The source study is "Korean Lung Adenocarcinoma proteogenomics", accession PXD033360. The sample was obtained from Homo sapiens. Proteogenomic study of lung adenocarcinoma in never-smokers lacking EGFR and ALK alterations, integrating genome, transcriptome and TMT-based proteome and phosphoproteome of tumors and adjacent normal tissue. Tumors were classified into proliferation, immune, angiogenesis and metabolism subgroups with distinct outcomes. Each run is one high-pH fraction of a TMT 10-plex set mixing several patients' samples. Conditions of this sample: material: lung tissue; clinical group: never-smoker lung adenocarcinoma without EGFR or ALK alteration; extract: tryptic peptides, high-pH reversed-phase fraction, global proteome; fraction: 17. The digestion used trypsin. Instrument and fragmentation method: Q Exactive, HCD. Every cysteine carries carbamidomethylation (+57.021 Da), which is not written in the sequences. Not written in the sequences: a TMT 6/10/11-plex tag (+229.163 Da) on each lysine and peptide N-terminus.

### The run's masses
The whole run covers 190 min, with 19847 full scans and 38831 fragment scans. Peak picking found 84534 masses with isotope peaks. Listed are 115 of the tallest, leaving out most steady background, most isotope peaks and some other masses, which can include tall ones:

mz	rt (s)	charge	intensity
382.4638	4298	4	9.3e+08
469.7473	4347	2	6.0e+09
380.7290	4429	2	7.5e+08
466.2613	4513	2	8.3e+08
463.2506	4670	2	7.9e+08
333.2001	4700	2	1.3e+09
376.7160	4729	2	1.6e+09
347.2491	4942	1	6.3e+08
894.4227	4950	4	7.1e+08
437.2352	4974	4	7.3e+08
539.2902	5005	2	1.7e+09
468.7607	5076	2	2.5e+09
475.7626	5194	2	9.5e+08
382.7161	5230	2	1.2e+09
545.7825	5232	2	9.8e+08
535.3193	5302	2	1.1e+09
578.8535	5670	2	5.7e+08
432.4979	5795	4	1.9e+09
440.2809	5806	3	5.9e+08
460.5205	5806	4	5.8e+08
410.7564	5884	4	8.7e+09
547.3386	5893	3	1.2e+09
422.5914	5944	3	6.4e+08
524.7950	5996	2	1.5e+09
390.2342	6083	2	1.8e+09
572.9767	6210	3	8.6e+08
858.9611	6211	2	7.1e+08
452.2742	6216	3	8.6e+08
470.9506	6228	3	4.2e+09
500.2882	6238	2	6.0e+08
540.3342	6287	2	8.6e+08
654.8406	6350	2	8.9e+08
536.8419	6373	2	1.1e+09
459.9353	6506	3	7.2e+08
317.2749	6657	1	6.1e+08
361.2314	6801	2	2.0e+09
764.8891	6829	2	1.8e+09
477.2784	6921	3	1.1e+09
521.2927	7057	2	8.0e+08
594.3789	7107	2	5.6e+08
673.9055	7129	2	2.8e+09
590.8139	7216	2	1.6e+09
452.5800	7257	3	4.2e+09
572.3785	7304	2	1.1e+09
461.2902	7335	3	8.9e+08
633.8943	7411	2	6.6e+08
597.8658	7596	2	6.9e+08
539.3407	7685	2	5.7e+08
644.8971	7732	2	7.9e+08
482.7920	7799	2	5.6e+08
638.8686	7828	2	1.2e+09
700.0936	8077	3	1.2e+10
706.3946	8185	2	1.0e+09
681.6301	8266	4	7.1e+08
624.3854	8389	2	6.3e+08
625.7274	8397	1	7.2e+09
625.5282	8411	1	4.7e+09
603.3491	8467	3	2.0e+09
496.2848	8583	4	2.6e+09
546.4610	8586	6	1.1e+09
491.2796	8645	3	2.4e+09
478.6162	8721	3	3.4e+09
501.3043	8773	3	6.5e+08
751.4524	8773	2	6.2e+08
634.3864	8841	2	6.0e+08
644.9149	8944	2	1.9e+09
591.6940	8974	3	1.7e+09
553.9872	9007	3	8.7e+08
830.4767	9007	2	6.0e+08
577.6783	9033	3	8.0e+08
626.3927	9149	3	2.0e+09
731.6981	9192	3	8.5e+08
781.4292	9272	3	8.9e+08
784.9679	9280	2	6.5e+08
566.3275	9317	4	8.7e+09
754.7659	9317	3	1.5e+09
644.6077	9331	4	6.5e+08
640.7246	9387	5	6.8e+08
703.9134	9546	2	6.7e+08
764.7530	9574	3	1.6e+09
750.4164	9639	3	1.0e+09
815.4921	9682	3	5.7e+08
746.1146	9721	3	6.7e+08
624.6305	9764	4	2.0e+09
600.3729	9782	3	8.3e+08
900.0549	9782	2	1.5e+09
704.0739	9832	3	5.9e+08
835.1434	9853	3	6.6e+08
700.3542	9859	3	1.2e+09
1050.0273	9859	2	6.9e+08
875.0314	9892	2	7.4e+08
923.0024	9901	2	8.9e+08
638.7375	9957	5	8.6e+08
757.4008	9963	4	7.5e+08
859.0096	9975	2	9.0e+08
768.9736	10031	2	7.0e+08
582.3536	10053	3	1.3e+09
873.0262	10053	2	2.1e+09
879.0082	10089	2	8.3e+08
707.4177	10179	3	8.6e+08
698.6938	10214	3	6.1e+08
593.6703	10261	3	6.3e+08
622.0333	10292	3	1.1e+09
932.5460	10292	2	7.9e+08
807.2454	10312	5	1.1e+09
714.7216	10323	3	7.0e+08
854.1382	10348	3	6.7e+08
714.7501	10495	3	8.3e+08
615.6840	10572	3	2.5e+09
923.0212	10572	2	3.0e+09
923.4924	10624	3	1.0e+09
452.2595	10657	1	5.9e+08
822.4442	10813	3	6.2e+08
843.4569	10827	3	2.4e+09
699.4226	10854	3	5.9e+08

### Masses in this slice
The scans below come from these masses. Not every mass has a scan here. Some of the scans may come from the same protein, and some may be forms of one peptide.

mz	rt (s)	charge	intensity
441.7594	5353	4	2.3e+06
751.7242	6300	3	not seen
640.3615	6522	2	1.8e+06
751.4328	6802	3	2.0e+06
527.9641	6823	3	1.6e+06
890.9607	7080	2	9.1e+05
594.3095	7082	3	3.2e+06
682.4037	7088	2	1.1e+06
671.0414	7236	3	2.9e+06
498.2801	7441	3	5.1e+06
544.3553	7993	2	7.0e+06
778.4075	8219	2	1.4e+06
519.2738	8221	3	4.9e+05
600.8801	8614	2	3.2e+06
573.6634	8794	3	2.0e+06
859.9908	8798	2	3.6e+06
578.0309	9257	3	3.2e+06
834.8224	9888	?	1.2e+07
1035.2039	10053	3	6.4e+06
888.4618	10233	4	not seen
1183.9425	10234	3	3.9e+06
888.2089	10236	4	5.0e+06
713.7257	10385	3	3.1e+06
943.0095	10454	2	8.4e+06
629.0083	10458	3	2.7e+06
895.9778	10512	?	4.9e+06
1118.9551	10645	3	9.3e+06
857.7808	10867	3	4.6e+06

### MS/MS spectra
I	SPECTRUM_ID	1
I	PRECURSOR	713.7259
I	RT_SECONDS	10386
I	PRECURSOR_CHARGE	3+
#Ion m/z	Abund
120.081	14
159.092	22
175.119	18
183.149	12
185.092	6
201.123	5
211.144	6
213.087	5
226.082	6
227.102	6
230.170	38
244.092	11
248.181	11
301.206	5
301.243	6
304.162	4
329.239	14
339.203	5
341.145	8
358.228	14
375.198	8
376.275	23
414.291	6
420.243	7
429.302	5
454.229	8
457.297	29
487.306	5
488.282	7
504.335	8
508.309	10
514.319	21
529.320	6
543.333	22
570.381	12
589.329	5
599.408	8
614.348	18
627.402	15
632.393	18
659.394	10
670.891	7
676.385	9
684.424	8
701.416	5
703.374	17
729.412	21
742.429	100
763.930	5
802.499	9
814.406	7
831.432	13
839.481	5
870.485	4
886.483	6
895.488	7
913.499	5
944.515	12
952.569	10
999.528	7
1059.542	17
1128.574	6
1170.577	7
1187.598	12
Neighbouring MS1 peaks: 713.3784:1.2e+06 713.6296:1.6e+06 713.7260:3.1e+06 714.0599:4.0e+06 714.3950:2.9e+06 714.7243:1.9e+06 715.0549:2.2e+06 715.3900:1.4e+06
ID: VQGLDPLQDLQNTLAER, 99%
Source protein: Ankyrin repeat and BTB/POZ domain-containing protein 2 (ABTB2, Q8N961)
Fragment assignments: y(1) at 175.119; int(PL-CO) at 183.149; int(DP-CO) at 185.092; int(PL) at 211.144; int(DP) at 213.087; cleaved tag at 230.170; int(QD) at 244.092; a(1) at 301.243; y(2) at 304.162; b(1) at 329.239; int(PLQ) at 339.203; y(3) at 375.198; a(2) at 429.302; int(DPLQ) at 454.229; b(2) at 457.297; y(4) at 488.282; b(3) at 514.319; y(5) at 589.329; a(4) at 599.408; b(4) at 627.402; y(6) at 703.374; b(5) at 742.429; y(7)-NH3 at 814.406; y(7) at 831.432; b(6) at 839.481; y(8) at 944.515; b(7) at 952.569; y(9) at 1059.542; y(10)-NH3 at 1170.577; y(10) at 1187.598

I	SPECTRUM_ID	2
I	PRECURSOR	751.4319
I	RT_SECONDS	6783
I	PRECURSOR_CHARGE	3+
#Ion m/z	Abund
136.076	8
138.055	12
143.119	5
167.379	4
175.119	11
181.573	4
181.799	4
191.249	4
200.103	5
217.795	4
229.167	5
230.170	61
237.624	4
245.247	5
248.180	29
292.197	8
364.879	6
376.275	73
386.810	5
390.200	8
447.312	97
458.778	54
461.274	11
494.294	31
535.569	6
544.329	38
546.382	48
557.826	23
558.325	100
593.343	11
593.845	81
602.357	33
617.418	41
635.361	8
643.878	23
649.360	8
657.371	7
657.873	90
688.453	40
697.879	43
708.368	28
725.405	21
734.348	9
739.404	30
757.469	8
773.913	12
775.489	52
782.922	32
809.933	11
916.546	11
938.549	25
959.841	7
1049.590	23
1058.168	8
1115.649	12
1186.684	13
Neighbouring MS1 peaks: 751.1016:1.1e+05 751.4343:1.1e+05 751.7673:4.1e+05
ID: EKAEAQAQYSAAVAK, 99%
Source protein: Inter-alpha-trypsin inhibitor heavy chain H4 (ITIH4, Q14624)
Fragment assignments: imm Y at 136.076; int(AQ) at 200.103; cleaved tag at 230.170; y(1) at 376.275; y(2) at 447.312; b(4)(2+) at 458.778; b(5)(2+) at 494.294; y(3) at 546.382; b(6)(2+) at 558.325; b(7)(2+) at 593.845; y(4) at 617.418; b(8)-NH3(2+) at 649.360; b(8)(2+) at 657.873; y(5) at 688.453; b(9)(2+) at 739.404; y(6)-H2O at 757.469; b(10)-H2O(2+) at 773.913; y(6) at 775.489; b(10)(2+) at 782.922; b(11)-NH3(2+) at 809.933; b(4) at 916.546; y(7) at 938.549; y(8)-NH3 at 1049.590; b(6) at 1115.649; b(7) at 1186.684

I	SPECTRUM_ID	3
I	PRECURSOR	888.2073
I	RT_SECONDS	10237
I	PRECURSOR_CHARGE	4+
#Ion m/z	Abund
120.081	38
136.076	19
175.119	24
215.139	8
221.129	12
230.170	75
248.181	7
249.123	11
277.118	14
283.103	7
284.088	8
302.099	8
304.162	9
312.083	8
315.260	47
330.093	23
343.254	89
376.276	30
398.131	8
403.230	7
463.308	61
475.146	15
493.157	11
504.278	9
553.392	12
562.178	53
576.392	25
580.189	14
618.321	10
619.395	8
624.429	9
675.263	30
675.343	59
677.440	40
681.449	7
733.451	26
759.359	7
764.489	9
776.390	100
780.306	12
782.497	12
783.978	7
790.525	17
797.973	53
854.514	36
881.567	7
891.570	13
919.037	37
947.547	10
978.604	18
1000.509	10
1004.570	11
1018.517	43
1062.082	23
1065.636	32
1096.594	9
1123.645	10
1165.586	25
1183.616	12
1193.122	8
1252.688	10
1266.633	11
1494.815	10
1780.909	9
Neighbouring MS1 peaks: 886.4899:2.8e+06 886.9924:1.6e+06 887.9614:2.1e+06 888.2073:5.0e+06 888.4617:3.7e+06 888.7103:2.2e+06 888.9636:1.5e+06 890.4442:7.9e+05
ID: IPIAGTVVTRLDEIEGNDCTFEITGNTVER with an M+1 precursor, 99%
Source protein: Rho guanine nucleotide exchange factor 6 (ARHGEF6, Q15052)
Fragment assignments: imm F at 120.081; y(1) at 175.119; int(IT) at 215.139; int(TF-CO) at 221.129; cleaved tag at 230.170; int(TF) at 249.123; int(FE) at 277.118; y(2) at 304.162; a(1) at 315.260; b(1) at 343.254; y(3) at 403.230; y(4) at 504.278; b(3) at 553.392; y(5) at 618.321; b(10)(2+) at 619.395; b(4) at 624.429; y(6) at 675.343; b(5) at 681.449; b(12)(2+) at 733.451; y(7)-NH3 at 759.359; b(6)-H2O at 764.489; y(7) at 776.390; b(6) at 782.497; b(13)(2+) at 797.973; b(14)(2+) at 854.514; b(7) at 881.567; b(15)(2+) at 919.037; b(16)(2+) at 947.547; y(9)-H2O at 1000.509; b(17)(2+) at 1004.570; y(9) at 1018.517; b(18)(2+) at 1062.082; y(10) at 1165.586; b(20)-H2O(2+) at 1183.616; y(11) at 1266.633

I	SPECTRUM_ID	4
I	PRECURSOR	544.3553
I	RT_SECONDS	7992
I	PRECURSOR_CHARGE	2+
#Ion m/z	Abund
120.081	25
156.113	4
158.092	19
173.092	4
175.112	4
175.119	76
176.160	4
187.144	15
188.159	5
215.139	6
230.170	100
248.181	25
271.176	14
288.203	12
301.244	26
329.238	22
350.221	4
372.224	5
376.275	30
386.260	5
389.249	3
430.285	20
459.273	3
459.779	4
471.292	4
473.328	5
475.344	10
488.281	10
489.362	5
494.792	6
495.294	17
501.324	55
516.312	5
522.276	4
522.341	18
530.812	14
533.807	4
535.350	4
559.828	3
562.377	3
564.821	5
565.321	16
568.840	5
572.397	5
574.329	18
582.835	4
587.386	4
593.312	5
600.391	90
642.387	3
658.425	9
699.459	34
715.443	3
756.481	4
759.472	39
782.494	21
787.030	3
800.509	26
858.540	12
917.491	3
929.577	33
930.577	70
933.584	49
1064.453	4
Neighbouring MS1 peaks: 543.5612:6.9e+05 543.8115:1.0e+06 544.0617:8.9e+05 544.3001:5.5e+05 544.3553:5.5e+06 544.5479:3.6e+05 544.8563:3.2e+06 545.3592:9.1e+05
ID: VTAVVTLR, 99%
Source protein: Malonate--CoA ligase ACSF3, mitochondrial (ACSF3, Q4G176)
Fragment assignments: y(1)-NH3 at 158.092; int(TA) at 173.092; y(1) at 175.119; int(TL-CO) at 187.144; int(TL) at 215.139; cleaved tag at 230.170; y(2)-NH3 at 271.176; y(2) at 288.203; a(1) at 301.244; b(1) at 329.238; y(3)-NH3 at 372.224; y(3) at 389.249; b(2) at 430.285; y(4)-NH3 at 471.292; a(3) at 473.328; b(3) at 501.324; precursor-H2O(2+) at 535.350; a(4) at 572.397; y(5) at 587.386; b(4) at 600.391; y(6) at 658.425; b(5) at 699.459; y(7) at 759.472; b(6)-H2O at 782.494; b(6) at 800.509

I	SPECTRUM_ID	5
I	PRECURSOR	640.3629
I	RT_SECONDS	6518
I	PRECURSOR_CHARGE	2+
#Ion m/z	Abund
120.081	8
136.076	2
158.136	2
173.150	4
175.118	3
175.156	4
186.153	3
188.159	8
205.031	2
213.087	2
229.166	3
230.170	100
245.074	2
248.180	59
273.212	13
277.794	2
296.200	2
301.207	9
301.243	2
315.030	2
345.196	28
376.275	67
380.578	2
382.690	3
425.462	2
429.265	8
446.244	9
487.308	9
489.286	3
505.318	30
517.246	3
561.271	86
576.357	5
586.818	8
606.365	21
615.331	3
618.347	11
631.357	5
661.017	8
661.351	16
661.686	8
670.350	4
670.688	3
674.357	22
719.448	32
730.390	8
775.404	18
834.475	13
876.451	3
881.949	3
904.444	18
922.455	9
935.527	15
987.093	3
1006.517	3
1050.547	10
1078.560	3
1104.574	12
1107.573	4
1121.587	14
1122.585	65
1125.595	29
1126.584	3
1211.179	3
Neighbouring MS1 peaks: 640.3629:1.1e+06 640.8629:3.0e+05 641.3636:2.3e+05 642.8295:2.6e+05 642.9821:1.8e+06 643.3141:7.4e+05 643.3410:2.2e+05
ID: DTDLTEK, 99%
Source protein: GPI-specific phospholipase A2-like PGAP3 (PGAP3, Q96FM1)
Fragment assignments: cleaved tag at 230.170; b(1) at 345.196; y(1) at 376.275; b(2) at 446.244; y(2)-H2O at 487.308; y(2) at 505.318; b(3) at 561.271; y(3) at 606.365; precursor-H2O(2+) at 631.357; b(4) at 674.357; y(4) at 719.448; b(5) at 775.404; y(5) at 834.475; a(6) at 876.451; b(6) at 904.444; y(6) at 935.527

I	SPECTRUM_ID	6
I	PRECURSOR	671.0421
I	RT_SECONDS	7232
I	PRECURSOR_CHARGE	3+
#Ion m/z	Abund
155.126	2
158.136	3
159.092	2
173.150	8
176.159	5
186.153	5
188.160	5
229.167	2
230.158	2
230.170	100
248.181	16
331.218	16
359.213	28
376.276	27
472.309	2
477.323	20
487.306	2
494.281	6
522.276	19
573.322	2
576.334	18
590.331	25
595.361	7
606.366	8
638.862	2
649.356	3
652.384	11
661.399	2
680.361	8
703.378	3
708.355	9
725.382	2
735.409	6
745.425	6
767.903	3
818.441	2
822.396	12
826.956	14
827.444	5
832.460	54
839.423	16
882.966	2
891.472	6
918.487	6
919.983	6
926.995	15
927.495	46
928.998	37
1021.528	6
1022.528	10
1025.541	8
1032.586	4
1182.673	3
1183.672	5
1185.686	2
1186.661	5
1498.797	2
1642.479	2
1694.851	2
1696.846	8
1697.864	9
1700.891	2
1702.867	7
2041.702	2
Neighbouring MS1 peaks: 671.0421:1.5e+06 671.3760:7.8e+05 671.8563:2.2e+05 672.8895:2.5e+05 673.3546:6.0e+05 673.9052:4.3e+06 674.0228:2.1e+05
ID: EYWNKPEETK, 99%
Source protein: Malonate--CoA ligase ACSF3, mitochondrial (ACSF3, Q4G176)
Fragment assignments: imm W at 159.092; y(2)-H2O(2+) at 230.158; cleaved tag at 230.170; a(1) at 331.218; b(1) at 359.213; y(1) at 376.276; int(NK) at 472.309; y(2) at 477.323; a(2) at 494.281; b(2) at 522.276; b(5)(2+) at 590.331; y(6)(2+) at 595.361; y(3) at 606.366; b(6)(2+) at 638.862; y(7)(2+) at 652.384; a(3) at 680.361; b(7)(2+) at 703.378; b(3) at 708.355; y(4) at 735.409; y(8)(2+) at 745.425; b(8)(2+) at 767.903; y(9)-NH3(2+) at 818.441; b(4) at 822.396; y(9)(2+) at 826.956; y(5) at 832.460

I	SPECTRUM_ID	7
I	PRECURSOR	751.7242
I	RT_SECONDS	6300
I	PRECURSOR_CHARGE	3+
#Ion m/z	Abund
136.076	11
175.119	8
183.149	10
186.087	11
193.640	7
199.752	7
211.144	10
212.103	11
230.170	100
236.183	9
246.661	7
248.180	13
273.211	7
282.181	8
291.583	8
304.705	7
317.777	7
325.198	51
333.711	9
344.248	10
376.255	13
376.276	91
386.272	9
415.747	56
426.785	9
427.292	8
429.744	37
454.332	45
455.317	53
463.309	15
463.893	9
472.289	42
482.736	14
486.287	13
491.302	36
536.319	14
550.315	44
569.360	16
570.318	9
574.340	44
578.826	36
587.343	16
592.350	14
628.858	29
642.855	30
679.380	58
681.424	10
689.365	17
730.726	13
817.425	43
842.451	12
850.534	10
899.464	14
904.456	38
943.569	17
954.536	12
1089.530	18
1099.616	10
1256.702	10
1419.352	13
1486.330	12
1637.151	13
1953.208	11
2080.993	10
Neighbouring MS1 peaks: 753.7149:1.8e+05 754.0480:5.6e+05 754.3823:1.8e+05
ID: RLQACLQGQSGADM[+15.9949]DK with an M+1 precursor, 99%
Source protein: SH3 domain-binding protein 1 (SH3BP1, Q9Y3L3) (or a close relative)
Fragment assignments: b(1)(2+) at 193.640; cleaved tag at 230.170; y(1) at 376.276; b(1) at 386.272; b(5)(2+) at 429.744; b(6)(2+) at 486.287; y(2) at 491.302; b(7)(2+) at 550.315; b(8)-NH3(2+) at 570.318; y(3)-CH4SO at 574.340; b(8)(2+) at 578.826; b(9)(2+) at 642.855; b(4)-NH3 at 681.424; y(4)-CH4SO at 689.365; y(6)-CH4SO at 817.425; y(7)-CH4SO at 904.456; b(6)-NH3 at 954.536; y(9)-CH4SO at 1089.530; b(7) at 1099.616

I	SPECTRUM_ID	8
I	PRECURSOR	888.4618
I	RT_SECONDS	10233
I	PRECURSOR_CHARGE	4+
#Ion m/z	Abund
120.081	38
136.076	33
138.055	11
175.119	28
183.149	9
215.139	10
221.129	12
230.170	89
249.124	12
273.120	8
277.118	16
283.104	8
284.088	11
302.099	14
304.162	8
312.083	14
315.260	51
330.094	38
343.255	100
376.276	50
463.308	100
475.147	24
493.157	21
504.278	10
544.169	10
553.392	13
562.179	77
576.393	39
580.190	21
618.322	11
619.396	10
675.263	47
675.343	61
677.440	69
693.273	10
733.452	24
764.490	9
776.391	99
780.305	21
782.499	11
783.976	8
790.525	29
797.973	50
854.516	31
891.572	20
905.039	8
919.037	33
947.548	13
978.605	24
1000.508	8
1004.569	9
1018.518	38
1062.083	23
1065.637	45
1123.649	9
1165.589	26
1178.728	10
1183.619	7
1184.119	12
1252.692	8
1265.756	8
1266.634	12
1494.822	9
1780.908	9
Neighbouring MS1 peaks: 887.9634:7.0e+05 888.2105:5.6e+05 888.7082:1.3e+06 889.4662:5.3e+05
ID: IPIAGTVVTRLDEIEGNDCTFEITGNTVER with an M+2 precursor, 99%
Source protein: Rho guanine nucleotide exchange factor 6 (ARHGEF6, Q15052)
Fragment assignments: imm F at 120.081; y(1) at 175.119; int(IT) at 215.139; int(TF-CO) at 221.129; cleaved tag at 230.170; int(TF) at 249.124; int(TGN) at 273.120; int(FE) at 277.118; y(2) at 304.162; a(1) at 315.260; b(1) at 343.255; y(4) at 504.278; b(3) at 553.392; y(5) at 618.322; b(10)(2+) at 619.396; y(6) at 675.343; b(12)(2+) at 733.452; b(6)-H2O at 764.490; y(7) at 776.391; b(6) at 782.499; b(13)(2+) at 797.973; b(14)(2+) at 854.516; b(15)(2+) at 919.037; b(16)(2+) at 947.548; y(9)-H2O at 1000.508; b(17)(2+) at 1004.569; y(9) at 1018.518; b(18)(2+) at 1062.083; y(10) at 1165.589; b(20)-H2O(2+) at 1183.619; b(20)-NH3(2+) at 1184.119; y(11) at 1266.634

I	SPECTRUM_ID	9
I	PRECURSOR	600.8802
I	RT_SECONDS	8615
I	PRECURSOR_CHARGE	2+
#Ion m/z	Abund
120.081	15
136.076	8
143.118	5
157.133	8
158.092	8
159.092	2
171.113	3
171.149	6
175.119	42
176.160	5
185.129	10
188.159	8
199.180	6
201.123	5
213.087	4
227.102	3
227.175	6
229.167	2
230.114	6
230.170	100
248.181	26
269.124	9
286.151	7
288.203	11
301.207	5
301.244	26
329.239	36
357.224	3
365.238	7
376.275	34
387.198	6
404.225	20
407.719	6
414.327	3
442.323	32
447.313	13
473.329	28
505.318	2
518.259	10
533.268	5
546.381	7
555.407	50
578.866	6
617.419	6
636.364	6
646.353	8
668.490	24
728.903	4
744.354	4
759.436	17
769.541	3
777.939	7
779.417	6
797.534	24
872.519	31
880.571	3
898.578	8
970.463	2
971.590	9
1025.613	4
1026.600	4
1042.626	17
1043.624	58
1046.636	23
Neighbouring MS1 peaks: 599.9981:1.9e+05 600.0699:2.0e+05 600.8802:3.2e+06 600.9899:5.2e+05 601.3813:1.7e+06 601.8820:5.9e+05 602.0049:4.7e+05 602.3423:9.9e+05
ID: VLLIETQR, 99%
Source protein: Transmembrane protease serine 2 (TMPRSS2, O15393)
Fragment assignments: y(1)-NH3 at 158.092; y(1) at 175.119; int(LL-CO) at 199.180; int(LL) at 227.175; int(TQ) at 230.114; cleaved tag at 230.170; y(2)-NH3 at 286.151; a(1) at 301.244; b(1) at 329.239; y(3)-NH3 at 387.198; y(3) at 404.225; a(2) at 414.327; b(2) at 442.323; y(4) at 533.268; b(3) at 555.407; y(5) at 646.353; b(4) at 668.490; y(6) at 759.436; a(5) at 769.541; b(5) at 797.534; y(7) at 872.519; b(6)-H2O at 880.571; b(6) at 898.578

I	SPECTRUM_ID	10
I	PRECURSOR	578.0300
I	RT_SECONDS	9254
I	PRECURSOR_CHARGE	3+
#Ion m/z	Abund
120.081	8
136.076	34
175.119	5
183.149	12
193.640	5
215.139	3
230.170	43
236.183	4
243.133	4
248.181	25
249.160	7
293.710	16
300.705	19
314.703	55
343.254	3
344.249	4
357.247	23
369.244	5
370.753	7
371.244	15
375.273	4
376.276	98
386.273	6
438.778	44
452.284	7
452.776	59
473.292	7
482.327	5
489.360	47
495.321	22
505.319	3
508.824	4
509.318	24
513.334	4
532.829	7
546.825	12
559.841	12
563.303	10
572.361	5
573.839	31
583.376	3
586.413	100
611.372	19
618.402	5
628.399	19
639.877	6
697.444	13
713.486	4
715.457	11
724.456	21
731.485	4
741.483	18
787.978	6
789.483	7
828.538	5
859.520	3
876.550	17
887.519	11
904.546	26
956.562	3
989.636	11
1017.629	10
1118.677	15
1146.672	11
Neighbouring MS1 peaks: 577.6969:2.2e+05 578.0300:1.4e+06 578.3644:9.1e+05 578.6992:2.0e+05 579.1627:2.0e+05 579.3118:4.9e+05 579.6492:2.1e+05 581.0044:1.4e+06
ID: RLEIYLEPLK, 99%
Source protein: Protrudin (ZFYVE27, Q5T4F4)
Fragment assignments: imm Y at 136.076; b(1)(2+) at 193.640; int(LE-CO) at 215.139; cleaved tag at 230.170; int(LE) at 243.133; y(3)(2+) at 293.710; b(3)(2+) at 314.703; b(4)(2+) at 371.244; y(1) at 376.276; b(1) at 386.273; b(5)(2+) at 452.776; b(2)-NH3 at 482.327; y(2) at 489.360; b(6)(2+) at 509.318; b(7)(2+) at 573.839; y(3) at 586.413; b(3)-NH3 at 611.372; b(3) at 628.399; y(4)-H2O at 697.444; a(4) at 713.486; y(4) at 715.457; b(4)-NH3 at 724.456; b(4) at 741.483; y(5) at 828.538; a(5) at 876.550; b(5)-NH3 at 887.519; b(5) at 904.546; a(6) at 989.636; b(6) at 1017.629; a(7) at 1118.677; b(7) at 1146.672

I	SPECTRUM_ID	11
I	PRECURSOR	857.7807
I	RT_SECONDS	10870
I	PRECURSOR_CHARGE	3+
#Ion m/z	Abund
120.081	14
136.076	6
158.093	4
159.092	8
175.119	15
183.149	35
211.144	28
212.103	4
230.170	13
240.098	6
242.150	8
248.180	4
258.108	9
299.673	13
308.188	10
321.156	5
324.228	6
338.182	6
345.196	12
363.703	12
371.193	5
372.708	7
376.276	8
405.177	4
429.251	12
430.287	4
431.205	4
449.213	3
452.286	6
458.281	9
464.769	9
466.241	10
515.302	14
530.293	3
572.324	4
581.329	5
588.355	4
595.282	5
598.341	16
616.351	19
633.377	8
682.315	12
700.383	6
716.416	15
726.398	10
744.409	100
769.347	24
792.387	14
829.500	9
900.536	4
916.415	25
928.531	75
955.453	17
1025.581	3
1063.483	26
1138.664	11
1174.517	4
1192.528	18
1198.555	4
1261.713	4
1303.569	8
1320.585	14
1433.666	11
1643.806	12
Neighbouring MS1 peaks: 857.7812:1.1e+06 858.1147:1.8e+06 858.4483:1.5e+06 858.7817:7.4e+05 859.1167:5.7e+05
ID: DLGTQLAPIIQEFFSSEQYR, 99%
Source protein: 3-hydroxyanthranilate 3,4-dioxygenase (HAAO, P46952)
Fragment assignments: imm F at 120.081; imm Y at 136.076; y(1)-NH3 at 158.093; y(1) at 175.119; int(PI-CO) at 183.149; int(PI) at 211.144; cleaved tag at 230.170; int(QE-H2O) at 240.098; int(QL) at 242.150; int(QE) at 258.108; y(2)-NH3 at 321.156; int(PII) at 324.228; y(2) at 338.182; b(1) at 345.196; int(IQE) at 371.193; int(QEF) at 405.177; a(2) at 430.287; y(3)-NH3 at 449.213; int(PIIQ) at 452.286; b(2) at 458.281; y(3) at 466.241; b(3) at 515.302; int(PIIQE) at 581.329; a(4) at 588.355; y(4) at 595.282; b(4)-H2O at 598.341; b(4) at 616.351; y(5) at 682.315; a(5) at 716.416; b(5)-H2O at 726.398; b(5) at 744.409; y(6) at 769.347; a(7) at 900.536; y(7) at 916.415; b(7) at 928.531; b(8) at 1025.581; y(8) at 1063.483; b(9) at 1138.664; y(9)-H2O at 1174.517; y(9) at 1192.528; y(10)-NH3 at 1303.569; y(10) at 1320.585; y(11) at 1433.666; y(13) at 1643.806

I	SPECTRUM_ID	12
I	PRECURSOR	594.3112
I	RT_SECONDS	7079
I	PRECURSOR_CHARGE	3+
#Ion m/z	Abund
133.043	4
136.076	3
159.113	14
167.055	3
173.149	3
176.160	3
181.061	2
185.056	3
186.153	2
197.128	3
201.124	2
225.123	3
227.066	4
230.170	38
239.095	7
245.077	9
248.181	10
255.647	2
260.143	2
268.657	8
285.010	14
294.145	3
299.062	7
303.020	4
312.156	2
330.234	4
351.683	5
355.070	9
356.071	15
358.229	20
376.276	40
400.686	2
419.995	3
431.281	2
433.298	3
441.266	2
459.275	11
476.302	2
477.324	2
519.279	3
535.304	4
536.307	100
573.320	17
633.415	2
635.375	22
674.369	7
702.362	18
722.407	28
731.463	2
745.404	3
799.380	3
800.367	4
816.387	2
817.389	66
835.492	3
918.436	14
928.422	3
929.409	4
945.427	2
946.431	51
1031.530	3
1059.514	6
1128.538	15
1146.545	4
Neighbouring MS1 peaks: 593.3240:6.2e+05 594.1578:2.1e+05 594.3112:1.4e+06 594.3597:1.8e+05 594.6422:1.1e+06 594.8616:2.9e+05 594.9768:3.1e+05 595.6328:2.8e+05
ID: QTNEDELSVCK, 99%
Source protein: Rho guanine nucleotide exchange factor 6 (ARHGEF6, Q15052)
Fragment assignments: imm C(cam) at 133.043; int(LS) at 201.124; int(ED-H2O) at 227.066; cleaved tag at 230.170; int(ED) at 245.077; y(2)-NH3(2+) at 260.143; y(2)(2+) at 268.657; a(1) at 330.234; b(1) at 358.229; y(1) at 376.276; a(2) at 431.281; b(2)-H2O at 441.266; b(2) at 459.275; y(2)-NH3 at 519.279; y(2) at 536.307; b(3) at 573.320; y(3) at 635.375; a(4) at 674.369; b(4) at 702.362; y(4) at 722.407; b(5)-H2O at 799.380; b(5)-NH3 at 800.367; b(5) at 817.389; y(5) at 835.492; a(6) at 918.436; b(6)-H2O at 928.422; b(6)-NH3 at 929.409; b(6) at 946.431; b(7) at 1059.514; b(8)-H2O at 1128.538; b(8) at 1146.545

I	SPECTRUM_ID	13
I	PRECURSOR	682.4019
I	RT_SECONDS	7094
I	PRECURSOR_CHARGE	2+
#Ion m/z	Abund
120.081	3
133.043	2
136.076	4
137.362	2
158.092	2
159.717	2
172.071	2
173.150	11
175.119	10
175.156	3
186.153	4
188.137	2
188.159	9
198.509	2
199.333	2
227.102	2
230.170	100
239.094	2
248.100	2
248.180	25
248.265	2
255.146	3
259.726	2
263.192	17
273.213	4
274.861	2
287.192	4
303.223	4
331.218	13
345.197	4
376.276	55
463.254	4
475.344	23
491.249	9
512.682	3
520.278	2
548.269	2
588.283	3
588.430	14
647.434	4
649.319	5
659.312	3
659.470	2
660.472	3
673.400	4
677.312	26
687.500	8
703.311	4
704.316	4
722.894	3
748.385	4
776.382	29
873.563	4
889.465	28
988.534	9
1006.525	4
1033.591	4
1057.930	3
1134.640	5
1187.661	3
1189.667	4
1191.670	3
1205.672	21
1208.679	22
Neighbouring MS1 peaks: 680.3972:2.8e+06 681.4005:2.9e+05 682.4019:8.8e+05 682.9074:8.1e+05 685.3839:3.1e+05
ID: TCGEVIVK, 99%
Source protein: Zinc finger protein 281 (ZNF281, Q9Y2X9)
Fragment assignments: imm C(cam) at 133.043; cleaved tag at 230.170; a(1) at 303.223; b(1) at 331.218; y(1) at 376.276; a(2) at 463.254; y(2) at 475.344; b(2) at 491.249; a(3) at 520.278; b(3) at 548.269; y(3) at 588.430; a(4) at 649.319; precursor-H2O(2+) at 673.400; b(4) at 677.312; y(4) at 687.500; a(5) at 748.385; b(5) at 776.382; y(6) at 873.563; b(6) at 889.465; b(7) at 988.534; y(7) at 1033.591

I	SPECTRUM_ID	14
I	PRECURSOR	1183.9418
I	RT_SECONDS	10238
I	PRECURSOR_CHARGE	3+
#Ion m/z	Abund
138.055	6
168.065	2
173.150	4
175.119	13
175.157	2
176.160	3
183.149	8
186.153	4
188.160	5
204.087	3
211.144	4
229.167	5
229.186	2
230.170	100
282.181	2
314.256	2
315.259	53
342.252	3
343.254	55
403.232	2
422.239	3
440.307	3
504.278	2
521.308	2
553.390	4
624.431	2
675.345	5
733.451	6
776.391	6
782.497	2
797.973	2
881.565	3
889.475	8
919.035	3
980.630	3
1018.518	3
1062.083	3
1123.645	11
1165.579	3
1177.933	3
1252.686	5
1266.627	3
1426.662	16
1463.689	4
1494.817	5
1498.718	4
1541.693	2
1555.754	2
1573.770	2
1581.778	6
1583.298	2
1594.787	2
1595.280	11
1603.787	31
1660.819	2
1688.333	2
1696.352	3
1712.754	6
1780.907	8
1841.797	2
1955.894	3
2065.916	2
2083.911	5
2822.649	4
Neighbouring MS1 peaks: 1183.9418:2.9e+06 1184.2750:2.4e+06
ID: IPIAGTVVTRLDEIEGNDCTFEITGNTVER with an M+1 precursor, 99%
Source protein: Rho guanine nucleotide exchange factor 6 (ARHGEF6, Q15052)
Fragment assignments: y(1) at 175.119; int(PI-CO) at 183.149; int(PI) at 211.144; cleaved tag at 230.170; int(PIA) at 282.181; a(1) at 315.259; b(1) at 343.254; y(3) at 403.232; b(2) at 440.307; y(4) at 504.278; b(3) at 553.390; b(4) at 624.431; y(6) at 675.345; b(12)(2+) at 733.451; y(7) at 776.391; b(6) at 782.497; b(13)(2+) at 797.973; b(7) at 881.565; y(8) at 889.475; b(15)(2+) at 919.035; b(8) at 980.630; y(9) at 1018.518; b(18)(2+) at 1062.083; y(10) at 1165.579; precursor-NH3(3+) at 1177.933; y(11) at 1266.627; y(12) at 1426.662; y(27)(2+) at 1498.718; y(13) at 1541.693; y(29)-H2O(2+) at 1594.787; y(29)-NH3(2+) at 1595.280; y(29)(2+) at 1603.787; y(15) at 1712.754; y(16) at 1841.797; y(18)-H2O at 2065.916; y(18) at 2083.911

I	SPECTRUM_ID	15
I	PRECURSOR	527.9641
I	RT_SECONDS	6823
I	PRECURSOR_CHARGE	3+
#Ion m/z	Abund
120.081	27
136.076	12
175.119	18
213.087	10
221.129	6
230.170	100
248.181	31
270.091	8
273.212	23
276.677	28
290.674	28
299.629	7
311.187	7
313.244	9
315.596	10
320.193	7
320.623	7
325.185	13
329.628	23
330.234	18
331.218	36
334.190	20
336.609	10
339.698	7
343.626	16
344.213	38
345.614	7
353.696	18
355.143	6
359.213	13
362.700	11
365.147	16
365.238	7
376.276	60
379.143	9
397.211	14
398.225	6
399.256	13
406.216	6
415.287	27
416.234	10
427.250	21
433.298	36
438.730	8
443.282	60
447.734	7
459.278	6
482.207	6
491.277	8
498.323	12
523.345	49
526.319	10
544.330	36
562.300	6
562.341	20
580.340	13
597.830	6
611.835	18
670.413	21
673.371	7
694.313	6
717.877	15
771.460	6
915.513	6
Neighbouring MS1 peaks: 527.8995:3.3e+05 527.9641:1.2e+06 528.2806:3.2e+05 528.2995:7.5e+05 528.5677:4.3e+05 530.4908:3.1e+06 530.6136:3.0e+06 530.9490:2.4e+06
ID: NVHSGSTFFK, 99%
Source protein: Inter-alpha-trypsin inhibitor heavy chain H4 (ITIH4, Q14624)
Fragment assignments: imm F at 120.081; cleaved tag at 230.170; b(3)(2+) at 290.674; b(4)-H2O(2+) at 325.185; b(4)(2+) at 334.190; b(1) at 344.213; b(5)-H2O(2+) at 353.696; b(5)(2+) at 362.700; y(1) at 376.276; b(6)-H2O(2+) at 397.211; b(6)(2+) at 406.216; a(2) at 415.287; b(2) at 443.282; b(7)-H2O(2+) at 447.734; y(2) at 523.345; b(3) at 580.340; y(3) at 670.413; y(4) at 771.460; y(6) at 915.513

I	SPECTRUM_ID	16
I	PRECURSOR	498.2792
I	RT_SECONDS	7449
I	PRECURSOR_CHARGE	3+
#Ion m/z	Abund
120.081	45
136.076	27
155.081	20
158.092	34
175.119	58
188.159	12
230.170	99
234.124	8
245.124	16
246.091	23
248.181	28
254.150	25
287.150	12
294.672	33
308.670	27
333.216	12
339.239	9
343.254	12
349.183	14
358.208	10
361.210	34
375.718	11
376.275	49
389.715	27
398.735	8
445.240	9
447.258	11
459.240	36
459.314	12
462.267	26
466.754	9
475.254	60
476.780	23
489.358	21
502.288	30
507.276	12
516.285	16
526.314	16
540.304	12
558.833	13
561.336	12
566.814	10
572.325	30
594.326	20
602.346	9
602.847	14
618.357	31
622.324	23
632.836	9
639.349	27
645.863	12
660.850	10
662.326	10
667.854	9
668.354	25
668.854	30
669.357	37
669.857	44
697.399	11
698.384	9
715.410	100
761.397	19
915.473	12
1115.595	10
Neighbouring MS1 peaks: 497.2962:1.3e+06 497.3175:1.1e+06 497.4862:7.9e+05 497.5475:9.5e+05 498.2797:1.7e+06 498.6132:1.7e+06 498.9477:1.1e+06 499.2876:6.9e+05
ID: MNFRPGVLSSR, 99%
Source protein: Inter-alpha-trypsin inhibitor heavy chain H4 (ITIH4, Q14624)
Fragment assignments: imm F at 120.081; int(PG) at 155.081; y(1)-NH3 at 158.092; y(1) at 175.119; cleaved tag at 230.170; y(2)-NH3 at 245.124; int(PGV) at 254.150; a(1) at 333.216; y(3) at 349.183; y(7)(2+) at 358.208; b(1) at 361.210; b(4)(2+) at 389.715; y(4)-NH3 at 445.240; a(2) at 447.258; y(4) at 462.267; b(6)(2+) at 466.754; b(2) at 475.254; b(7)-H2O(2+) at 507.276; b(7)(2+) at 516.285; y(5) at 561.336; y(10)(2+) at 566.814; a(3) at 594.326; y(6) at 618.357; b(3) at 622.324; y(7)-H2O at 697.399; y(7)-NH3 at 698.384; y(7) at 715.410; b(4)-NH3 at 761.397; b(6)-NH3 at 915.473; y(10)-NH3 at 1115.595

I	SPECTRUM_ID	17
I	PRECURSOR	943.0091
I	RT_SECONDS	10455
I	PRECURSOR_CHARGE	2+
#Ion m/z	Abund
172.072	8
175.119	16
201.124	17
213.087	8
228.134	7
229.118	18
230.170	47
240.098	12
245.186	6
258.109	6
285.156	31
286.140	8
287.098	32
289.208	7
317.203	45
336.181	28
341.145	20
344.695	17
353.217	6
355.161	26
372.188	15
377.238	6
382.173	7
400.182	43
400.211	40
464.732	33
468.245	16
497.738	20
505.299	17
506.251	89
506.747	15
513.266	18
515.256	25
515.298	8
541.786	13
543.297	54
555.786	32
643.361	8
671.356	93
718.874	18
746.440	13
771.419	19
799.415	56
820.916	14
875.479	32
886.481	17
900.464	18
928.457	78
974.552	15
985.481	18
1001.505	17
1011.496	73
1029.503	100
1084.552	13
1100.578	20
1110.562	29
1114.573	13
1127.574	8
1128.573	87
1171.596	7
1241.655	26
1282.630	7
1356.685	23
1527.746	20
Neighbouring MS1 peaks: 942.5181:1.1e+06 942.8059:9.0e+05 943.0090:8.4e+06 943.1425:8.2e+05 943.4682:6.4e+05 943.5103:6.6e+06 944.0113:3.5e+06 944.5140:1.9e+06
ID: SPEQQETVLDGNLII, 99%
Source protein: Inter-alpha-trypsin inhibitor heavy chain H4 (ITIH4, Q14624)
Fragment assignments: int(GN) at 172.072; int(TV) at 201.124; int(NL) at 228.134; int(LD) at 229.118; cleaved tag at 230.170; int(EQ-H2O) at 240.098; y(2) at 245.186; int(EQ) at 258.109; int(GNL) at 285.156; int(LDG) at 286.140; int(DGN) at 287.098; a(1) at 289.208; b(1) at 317.203; int(PEQ) at 355.161; int(LDGN) at 400.182; a(3) at 515.298; b(3) at 543.297; a(4) at 643.361; b(4) at 671.356; a(5) at 771.419; b(5) at 799.415; a(6) at 900.464; b(6) at 928.457; a(7) at 1001.505; b(7)-H2O at 1011.496; b(7) at 1029.503; a(8) at 1100.578; b(8)-H2O at 1110.562; b(8) at 1128.573; b(9) at 1241.655; b(10) at 1356.685; b(12) at 1527.746

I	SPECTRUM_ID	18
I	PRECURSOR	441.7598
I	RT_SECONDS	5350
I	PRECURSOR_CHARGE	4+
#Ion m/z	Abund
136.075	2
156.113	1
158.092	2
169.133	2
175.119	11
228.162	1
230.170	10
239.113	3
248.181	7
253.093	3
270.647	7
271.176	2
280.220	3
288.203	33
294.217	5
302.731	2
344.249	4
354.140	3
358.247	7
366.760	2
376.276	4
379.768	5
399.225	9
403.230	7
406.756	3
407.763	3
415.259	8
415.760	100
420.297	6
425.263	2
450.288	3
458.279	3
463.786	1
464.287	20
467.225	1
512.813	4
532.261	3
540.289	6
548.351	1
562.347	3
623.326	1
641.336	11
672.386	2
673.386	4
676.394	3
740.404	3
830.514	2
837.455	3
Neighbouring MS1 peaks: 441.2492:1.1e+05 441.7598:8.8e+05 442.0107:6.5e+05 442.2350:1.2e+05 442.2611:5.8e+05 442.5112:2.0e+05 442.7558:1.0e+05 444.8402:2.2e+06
ID: KQDPPVTHDLR, 99%
Source protein: DnaJ homolog subfamily B member 1 (DNAJB1, P25685)
Fragment assignments: y(1)-NH3 at 158.092; y(1) at 175.119; cleaved tag at 230.170; int(TH) at 239.113; int(HD) at 253.093; y(4)(2+) at 270.647; y(2)-NH3 at 271.176; y(2) at 288.203; b(1)(2+) at 294.217; int(THD) at 354.140; b(2)(2+) at 358.247; y(3) at 403.230; b(3)-H2O(2+) at 406.756; b(3)(2+) at 415.760; b(4)(2+) at 464.287; int(THDL) at 467.225; b(5)(2+) at 512.813; y(4) at 540.289; b(6)(2+) at 562.347; y(5)-H2O at 623.326; y(5) at 641.336; y(6) at 740.404; b(3) at 830.514; y(7) at 837.455

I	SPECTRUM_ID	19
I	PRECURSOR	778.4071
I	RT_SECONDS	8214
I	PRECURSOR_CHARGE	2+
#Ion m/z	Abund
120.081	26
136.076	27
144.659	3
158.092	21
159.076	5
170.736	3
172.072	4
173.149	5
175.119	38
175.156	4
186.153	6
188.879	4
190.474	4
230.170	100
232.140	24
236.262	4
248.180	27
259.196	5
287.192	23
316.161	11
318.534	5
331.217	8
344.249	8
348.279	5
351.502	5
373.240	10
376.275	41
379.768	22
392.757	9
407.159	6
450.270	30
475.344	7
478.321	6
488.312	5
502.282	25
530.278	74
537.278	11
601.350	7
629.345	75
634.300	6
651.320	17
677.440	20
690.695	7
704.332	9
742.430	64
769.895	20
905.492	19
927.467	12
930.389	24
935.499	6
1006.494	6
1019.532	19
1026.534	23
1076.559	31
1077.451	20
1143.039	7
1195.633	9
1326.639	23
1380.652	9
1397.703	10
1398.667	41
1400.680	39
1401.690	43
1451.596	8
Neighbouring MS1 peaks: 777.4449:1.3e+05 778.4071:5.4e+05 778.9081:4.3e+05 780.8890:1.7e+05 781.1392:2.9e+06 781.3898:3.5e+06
ID: GNEVLYNGFTGR, 99%
Source protein: DNA-directed RNA polymerase II subunit RPB2 (POLR2B, P30876)
Fragment assignments: imm F at 120.081; imm Y at 136.076; y(1)-NH3 at 158.092; int(TG) at 159.076; int(NG) at 172.072; y(1) at 175.119; cleaved tag at 230.170; y(2) at 232.140; a(1) at 259.196; b(1) at 287.192; y(3)-NH3 at 316.161; a(2) at 373.240; a(3) at 502.282; b(3) at 530.278; y(5) at 537.278; a(4) at 601.350; b(4) at 629.345; y(6)-NH3 at 634.300; y(6) at 651.320; b(5) at 742.430; precursor-NH3(2+) at 769.895; b(6) at 905.492; y(8) at 927.467; b(7) at 1019.532; y(9) at 1026.534; b(8) at 1076.559

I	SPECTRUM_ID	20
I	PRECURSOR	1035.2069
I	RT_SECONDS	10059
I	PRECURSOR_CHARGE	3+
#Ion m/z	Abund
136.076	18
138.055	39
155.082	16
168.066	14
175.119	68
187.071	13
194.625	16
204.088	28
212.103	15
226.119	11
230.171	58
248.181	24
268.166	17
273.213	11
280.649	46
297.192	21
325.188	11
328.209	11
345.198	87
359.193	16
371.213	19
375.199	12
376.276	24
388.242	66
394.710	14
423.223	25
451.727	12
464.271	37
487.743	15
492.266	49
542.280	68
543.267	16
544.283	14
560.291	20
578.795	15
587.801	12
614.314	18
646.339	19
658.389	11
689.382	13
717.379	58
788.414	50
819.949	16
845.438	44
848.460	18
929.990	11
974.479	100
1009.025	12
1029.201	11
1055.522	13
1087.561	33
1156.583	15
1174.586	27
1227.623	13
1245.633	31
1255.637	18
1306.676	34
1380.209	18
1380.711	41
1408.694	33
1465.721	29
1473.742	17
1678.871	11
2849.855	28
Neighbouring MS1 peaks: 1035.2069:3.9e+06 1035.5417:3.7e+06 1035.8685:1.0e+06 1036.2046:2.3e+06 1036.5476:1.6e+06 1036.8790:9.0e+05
ID: DFPGAAGEISAYGPGLVSIAVVQDGDGRR, 99%
Source protein: Band 4.1-like protein 2 (EPB41L2, O43491)
Fragment assignments: imm Y at 136.076; int(PG) at 155.082; y(1) at 175.119; int(GE) at 187.071; y(3)(2+) at 194.625; int(GPG) at 212.103; int(PGA) at 226.119; cleaved tag at 230.171; int(PGL) at 268.166; y(5)(2+) at 280.649; int(GPGL) at 325.188; b(1) at 345.198; y(3)-NH3 at 371.213; y(3) at 388.242; y(8)(2+) at 451.727; a(2) at 464.271; b(2) at 492.266; y(5)-H2O at 542.280; y(5)-NH3 at 543.267; y(5) at 560.291; b(4) at 646.339; a(5) at 689.382; b(5) at 717.379; b(6) at 788.414; y(16)(2+) at 819.949; b(7) at 845.438; y(17)(2+) at 848.460; y(18)(2+) at 929.990; b(8) at 974.479; y(20)(2+) at 1009.025; precursor-H2O(3+) at 1029.201; y(10)-NH3 at 1055.522; b(9) at 1087.561; b(10)-H2O at 1156.583; b(10) at 1174.586; b(11)-H2O at 1227.623; b(11) at 1245.633; y(12)-NH3 at 1255.637; y(27)(2+) at 1306.676; y(28)(2+) at 1380.209; y(28)(2+) 13C at 1380.711; b(12) at 1408.694; b(13) at 1465.721

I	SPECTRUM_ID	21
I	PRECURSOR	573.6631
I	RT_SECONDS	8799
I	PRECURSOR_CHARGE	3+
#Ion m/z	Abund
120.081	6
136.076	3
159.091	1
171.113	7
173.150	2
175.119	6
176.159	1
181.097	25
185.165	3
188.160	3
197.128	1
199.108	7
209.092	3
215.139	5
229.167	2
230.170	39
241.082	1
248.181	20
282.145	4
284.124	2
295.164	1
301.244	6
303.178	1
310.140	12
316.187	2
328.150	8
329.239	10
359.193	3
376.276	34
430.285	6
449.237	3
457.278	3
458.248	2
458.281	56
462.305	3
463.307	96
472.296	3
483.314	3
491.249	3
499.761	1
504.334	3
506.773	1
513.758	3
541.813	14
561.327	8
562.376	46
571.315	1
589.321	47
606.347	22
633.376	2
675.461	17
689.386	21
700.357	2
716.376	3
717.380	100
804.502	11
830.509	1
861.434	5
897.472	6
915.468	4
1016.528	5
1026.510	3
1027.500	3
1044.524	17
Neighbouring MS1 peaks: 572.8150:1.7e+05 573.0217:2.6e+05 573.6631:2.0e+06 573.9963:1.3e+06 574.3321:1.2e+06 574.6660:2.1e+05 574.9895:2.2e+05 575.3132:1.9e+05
ID: VEMQPTELVSK, 99%
Source protein: Band 4.1-like protein 2 (EPB41L2, O43491)
Fragment assignments: int(PT-CO) at 171.113; int(PT-H2O) at 181.097; int(PT) at 199.108; cleaved tag at 230.170; a(1) at 301.244; int(PTE-H2O) at 310.140; int(PTE) at 328.150; b(1) at 329.239; y(1) at 376.276; a(2) at 430.285; b(2) at 458.281; y(2) at 463.307; a(3) at 561.327; y(3) at 562.376; b(3)-H2O at 571.315; b(3) at 589.321; y(4) at 675.461; a(4) at 689.386; b(4)-NH3 at 700.357; b(4) at 717.380; y(5) at 804.502; b(6)-H2O at 897.472; a(7) at 1016.528; b(7)-H2O at 1026.510; b(7)-NH3 at 1027.500; b(7) at 1044.524

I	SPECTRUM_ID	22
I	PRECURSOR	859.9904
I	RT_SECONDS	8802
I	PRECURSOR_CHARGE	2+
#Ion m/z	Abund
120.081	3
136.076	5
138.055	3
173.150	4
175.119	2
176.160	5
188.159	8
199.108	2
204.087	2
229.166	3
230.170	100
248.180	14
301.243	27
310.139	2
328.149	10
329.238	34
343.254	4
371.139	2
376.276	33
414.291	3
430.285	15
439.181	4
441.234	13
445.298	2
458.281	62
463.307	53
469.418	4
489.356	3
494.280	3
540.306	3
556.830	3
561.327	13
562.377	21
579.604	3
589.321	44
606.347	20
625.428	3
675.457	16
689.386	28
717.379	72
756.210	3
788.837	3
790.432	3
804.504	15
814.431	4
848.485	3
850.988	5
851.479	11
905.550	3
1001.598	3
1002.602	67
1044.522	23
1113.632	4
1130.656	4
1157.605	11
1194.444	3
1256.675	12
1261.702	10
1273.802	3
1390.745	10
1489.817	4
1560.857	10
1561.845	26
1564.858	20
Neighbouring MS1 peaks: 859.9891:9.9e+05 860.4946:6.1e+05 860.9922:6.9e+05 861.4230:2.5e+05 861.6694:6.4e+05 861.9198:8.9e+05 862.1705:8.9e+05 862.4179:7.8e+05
The same neutral mass as scan 21, in a different charge state and at about the same time. Recurring here: that scan's b(3), b(4), b(7), y(1), y(2), y(3), y(4) and y(5).
ID: VEMQPTELVSK, 99%
Source protein: Band 4.1-like protein 2 (EPB41L2, O43491)
Fragment assignments: int(PT) at 199.108; cleaved tag at 230.170; a(1) at 301.243; int(PTE-H2O) at 310.139; int(PTE) at 328.149; b(1) at 329.238; y(1) at 376.276; a(2) at 430.285; int(PTEL) at 441.234; y(2)-H2O at 445.298; b(2) at 458.281; y(2) at 463.307; int(PTELV) at 540.306; y(8)-H2O(2+) at 556.830; a(3) at 561.327; y(3) at 562.377; b(3) at 589.321; y(4) at 675.457; a(4) at 689.386; b(4) at 717.379; y(5) at 804.504; b(5) at 814.431; precursor-H2O(2+) at 850.988; precursor-NH3(2+) at 851.479; y(6) at 905.550; y(7) at 1002.602; b(7) at 1044.522; y(8)-NH3 at 1113.632; y(8) at 1130.656; b(8) at 1157.605; b(9) at 1256.675; y(9) at 1261.702; y(10) at 1390.745

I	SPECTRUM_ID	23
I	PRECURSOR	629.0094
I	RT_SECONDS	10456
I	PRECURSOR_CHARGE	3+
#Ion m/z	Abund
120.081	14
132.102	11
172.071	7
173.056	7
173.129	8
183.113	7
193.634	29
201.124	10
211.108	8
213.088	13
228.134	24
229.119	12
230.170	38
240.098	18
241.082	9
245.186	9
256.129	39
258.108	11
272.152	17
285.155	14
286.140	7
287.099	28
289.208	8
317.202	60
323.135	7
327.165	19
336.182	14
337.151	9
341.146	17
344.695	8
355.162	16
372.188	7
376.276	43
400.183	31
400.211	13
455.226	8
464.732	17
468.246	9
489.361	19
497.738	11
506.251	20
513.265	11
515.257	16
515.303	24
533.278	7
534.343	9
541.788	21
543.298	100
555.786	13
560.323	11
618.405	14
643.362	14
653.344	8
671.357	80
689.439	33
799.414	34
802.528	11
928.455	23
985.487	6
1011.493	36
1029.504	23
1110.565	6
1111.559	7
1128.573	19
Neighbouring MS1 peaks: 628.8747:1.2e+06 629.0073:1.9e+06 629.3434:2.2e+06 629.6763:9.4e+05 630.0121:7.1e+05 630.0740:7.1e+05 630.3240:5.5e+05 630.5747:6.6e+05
The same neutral mass as scan 17, at another charge and at about the same time. Shared peaks include that scan's b(1), b(3), b(4), b(5), b(6), b(7), b(8) and y(2).
ID: SPEQQETVLDGNLII, 99%
Source protein: Inter-alpha-trypsin inhibitor heavy chain H4 (ITIH4, Q14624)
Fragment assignments: y(1) at 132.102; cleaved tag at 230.170; y(2) at 245.186; int(GNL) at 285.155; int(LDG) at 286.140; int(DGN) at 287.099; a(1) at 289.208; b(1) at 317.202; int(PEQ-H2O) at 337.151; int(PEQ) at 355.162; int(LDGN) at 400.183; a(3) at 515.303; b(3) at 543.298; a(4) at 643.362; b(4)-H2O at 653.344; b(4) at 671.357; b(5) at 799.414; b(6) at 928.455; b(7)-H2O at 1011.493; b(7) at 1029.504; b(8)-H2O at 1110.565; b(8)-H2O 13C at 1111.559; b(8) at 1128.573

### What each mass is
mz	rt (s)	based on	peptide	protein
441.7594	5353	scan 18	KQDPPVTHDLR	DNAJB1
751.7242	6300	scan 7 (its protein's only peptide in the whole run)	RLQACLQGQSGADM[+15.9949]DK with an M+1 precursor	SH3BP1 (or a close relative) (rests on one peptide)
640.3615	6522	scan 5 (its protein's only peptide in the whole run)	DTDLTEK	PGAP3 (rests on one peptide)
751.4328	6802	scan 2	EKAEAQAQYSAAVAK	ITIH4
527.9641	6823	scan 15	NVHSGSTFFK	ITIH4
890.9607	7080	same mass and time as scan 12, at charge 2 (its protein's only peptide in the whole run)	QTNEDELSVCK	ARHGEF6 (rests on one peptide)
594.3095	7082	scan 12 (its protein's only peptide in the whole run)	QTNEDELSVCK	ARHGEF6 (rests on one peptide)
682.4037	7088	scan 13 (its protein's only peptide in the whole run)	TCGEVIVK	ZNF281 (rests on one peptide)
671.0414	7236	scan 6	EYWNKPEETK	ACSF3
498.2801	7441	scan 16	MNFRPGVLSSR	ITIH4
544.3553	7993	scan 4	VTAVVTLR	ACSF3
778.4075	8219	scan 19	GNEVLYNGFTGR	POLR2B
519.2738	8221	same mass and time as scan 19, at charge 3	GNEVLYNGFTGR	POLR2B
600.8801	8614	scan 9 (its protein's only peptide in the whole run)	VLLIETQR	TMPRSS2 (rests on one peptide)
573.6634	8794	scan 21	VEMQPTELVSK	EPB41L2
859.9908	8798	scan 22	VEMQPTELVSK	EPB41L2
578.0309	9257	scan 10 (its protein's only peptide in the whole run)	RLEIYLEPLK	ZFYVE27 (rests on one peptide)
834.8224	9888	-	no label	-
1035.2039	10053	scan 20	DFPGAAGEISAYGPGLVSIAVVQDGDGRR	EPB41L2
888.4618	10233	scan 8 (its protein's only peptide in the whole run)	IPIAGTVVTRLDEIEGNDCTFEITGNTVER with an M+2 precursor	ARHGEF6 (rests on one peptide)
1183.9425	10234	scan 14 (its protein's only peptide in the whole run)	IPIAGTVVTRLDEIEGNDCTFEITGNTVER with an M+1 precursor	ARHGEF6 (rests on one peptide)
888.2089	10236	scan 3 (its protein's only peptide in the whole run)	IPIAGTVVTRLDEIEGNDCTFEITGNTVER with an M+1 precursor	ARHGEF6 (rests on one peptide)
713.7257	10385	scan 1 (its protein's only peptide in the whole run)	VQGLDPLQDLQNTLAER	ABTB2 (rests on one peptide)
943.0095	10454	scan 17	SPEQQETVLDGNLII	ITIH4
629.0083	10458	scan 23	SPEQQETVLDGNLII	ITIH4
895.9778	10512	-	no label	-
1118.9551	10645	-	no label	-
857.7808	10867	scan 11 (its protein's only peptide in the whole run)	DLGTQLAPIIQEFFSSEQYR	HAAO (rests on one peptide)

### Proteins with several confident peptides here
- Scans 2, 15, 16, 17 and 23: 4 peptides of Inter-alpha-trypsin inhibitor heavy chain H4 (ITIH4, Q14624). These scans cover residues 97-111, 225-239, 617-626 and 658-668 of its 930 residues.
- Scans 3, 8, 12 and 14: 2 peptides of Rho guanine nucleotide exchange factor 6 (ARHGEF6, Q15052). These scans cover residues 173-183 and 496-525 of its 776 residues.
- Scans 4 and 6: 2 peptides of Malonate--CoA ligase ACSF3, mitochondrial (ACSF3, Q4G176). These scans cover residues 435-444 and 516-523 of its 576 residues.
- Scans 20, 21 and 22: 2 peptides of Band 4.1-like protein 2 (EPB41L2, O43491). These scans cover residues 161-171 and 566-594 of its 1005 residues.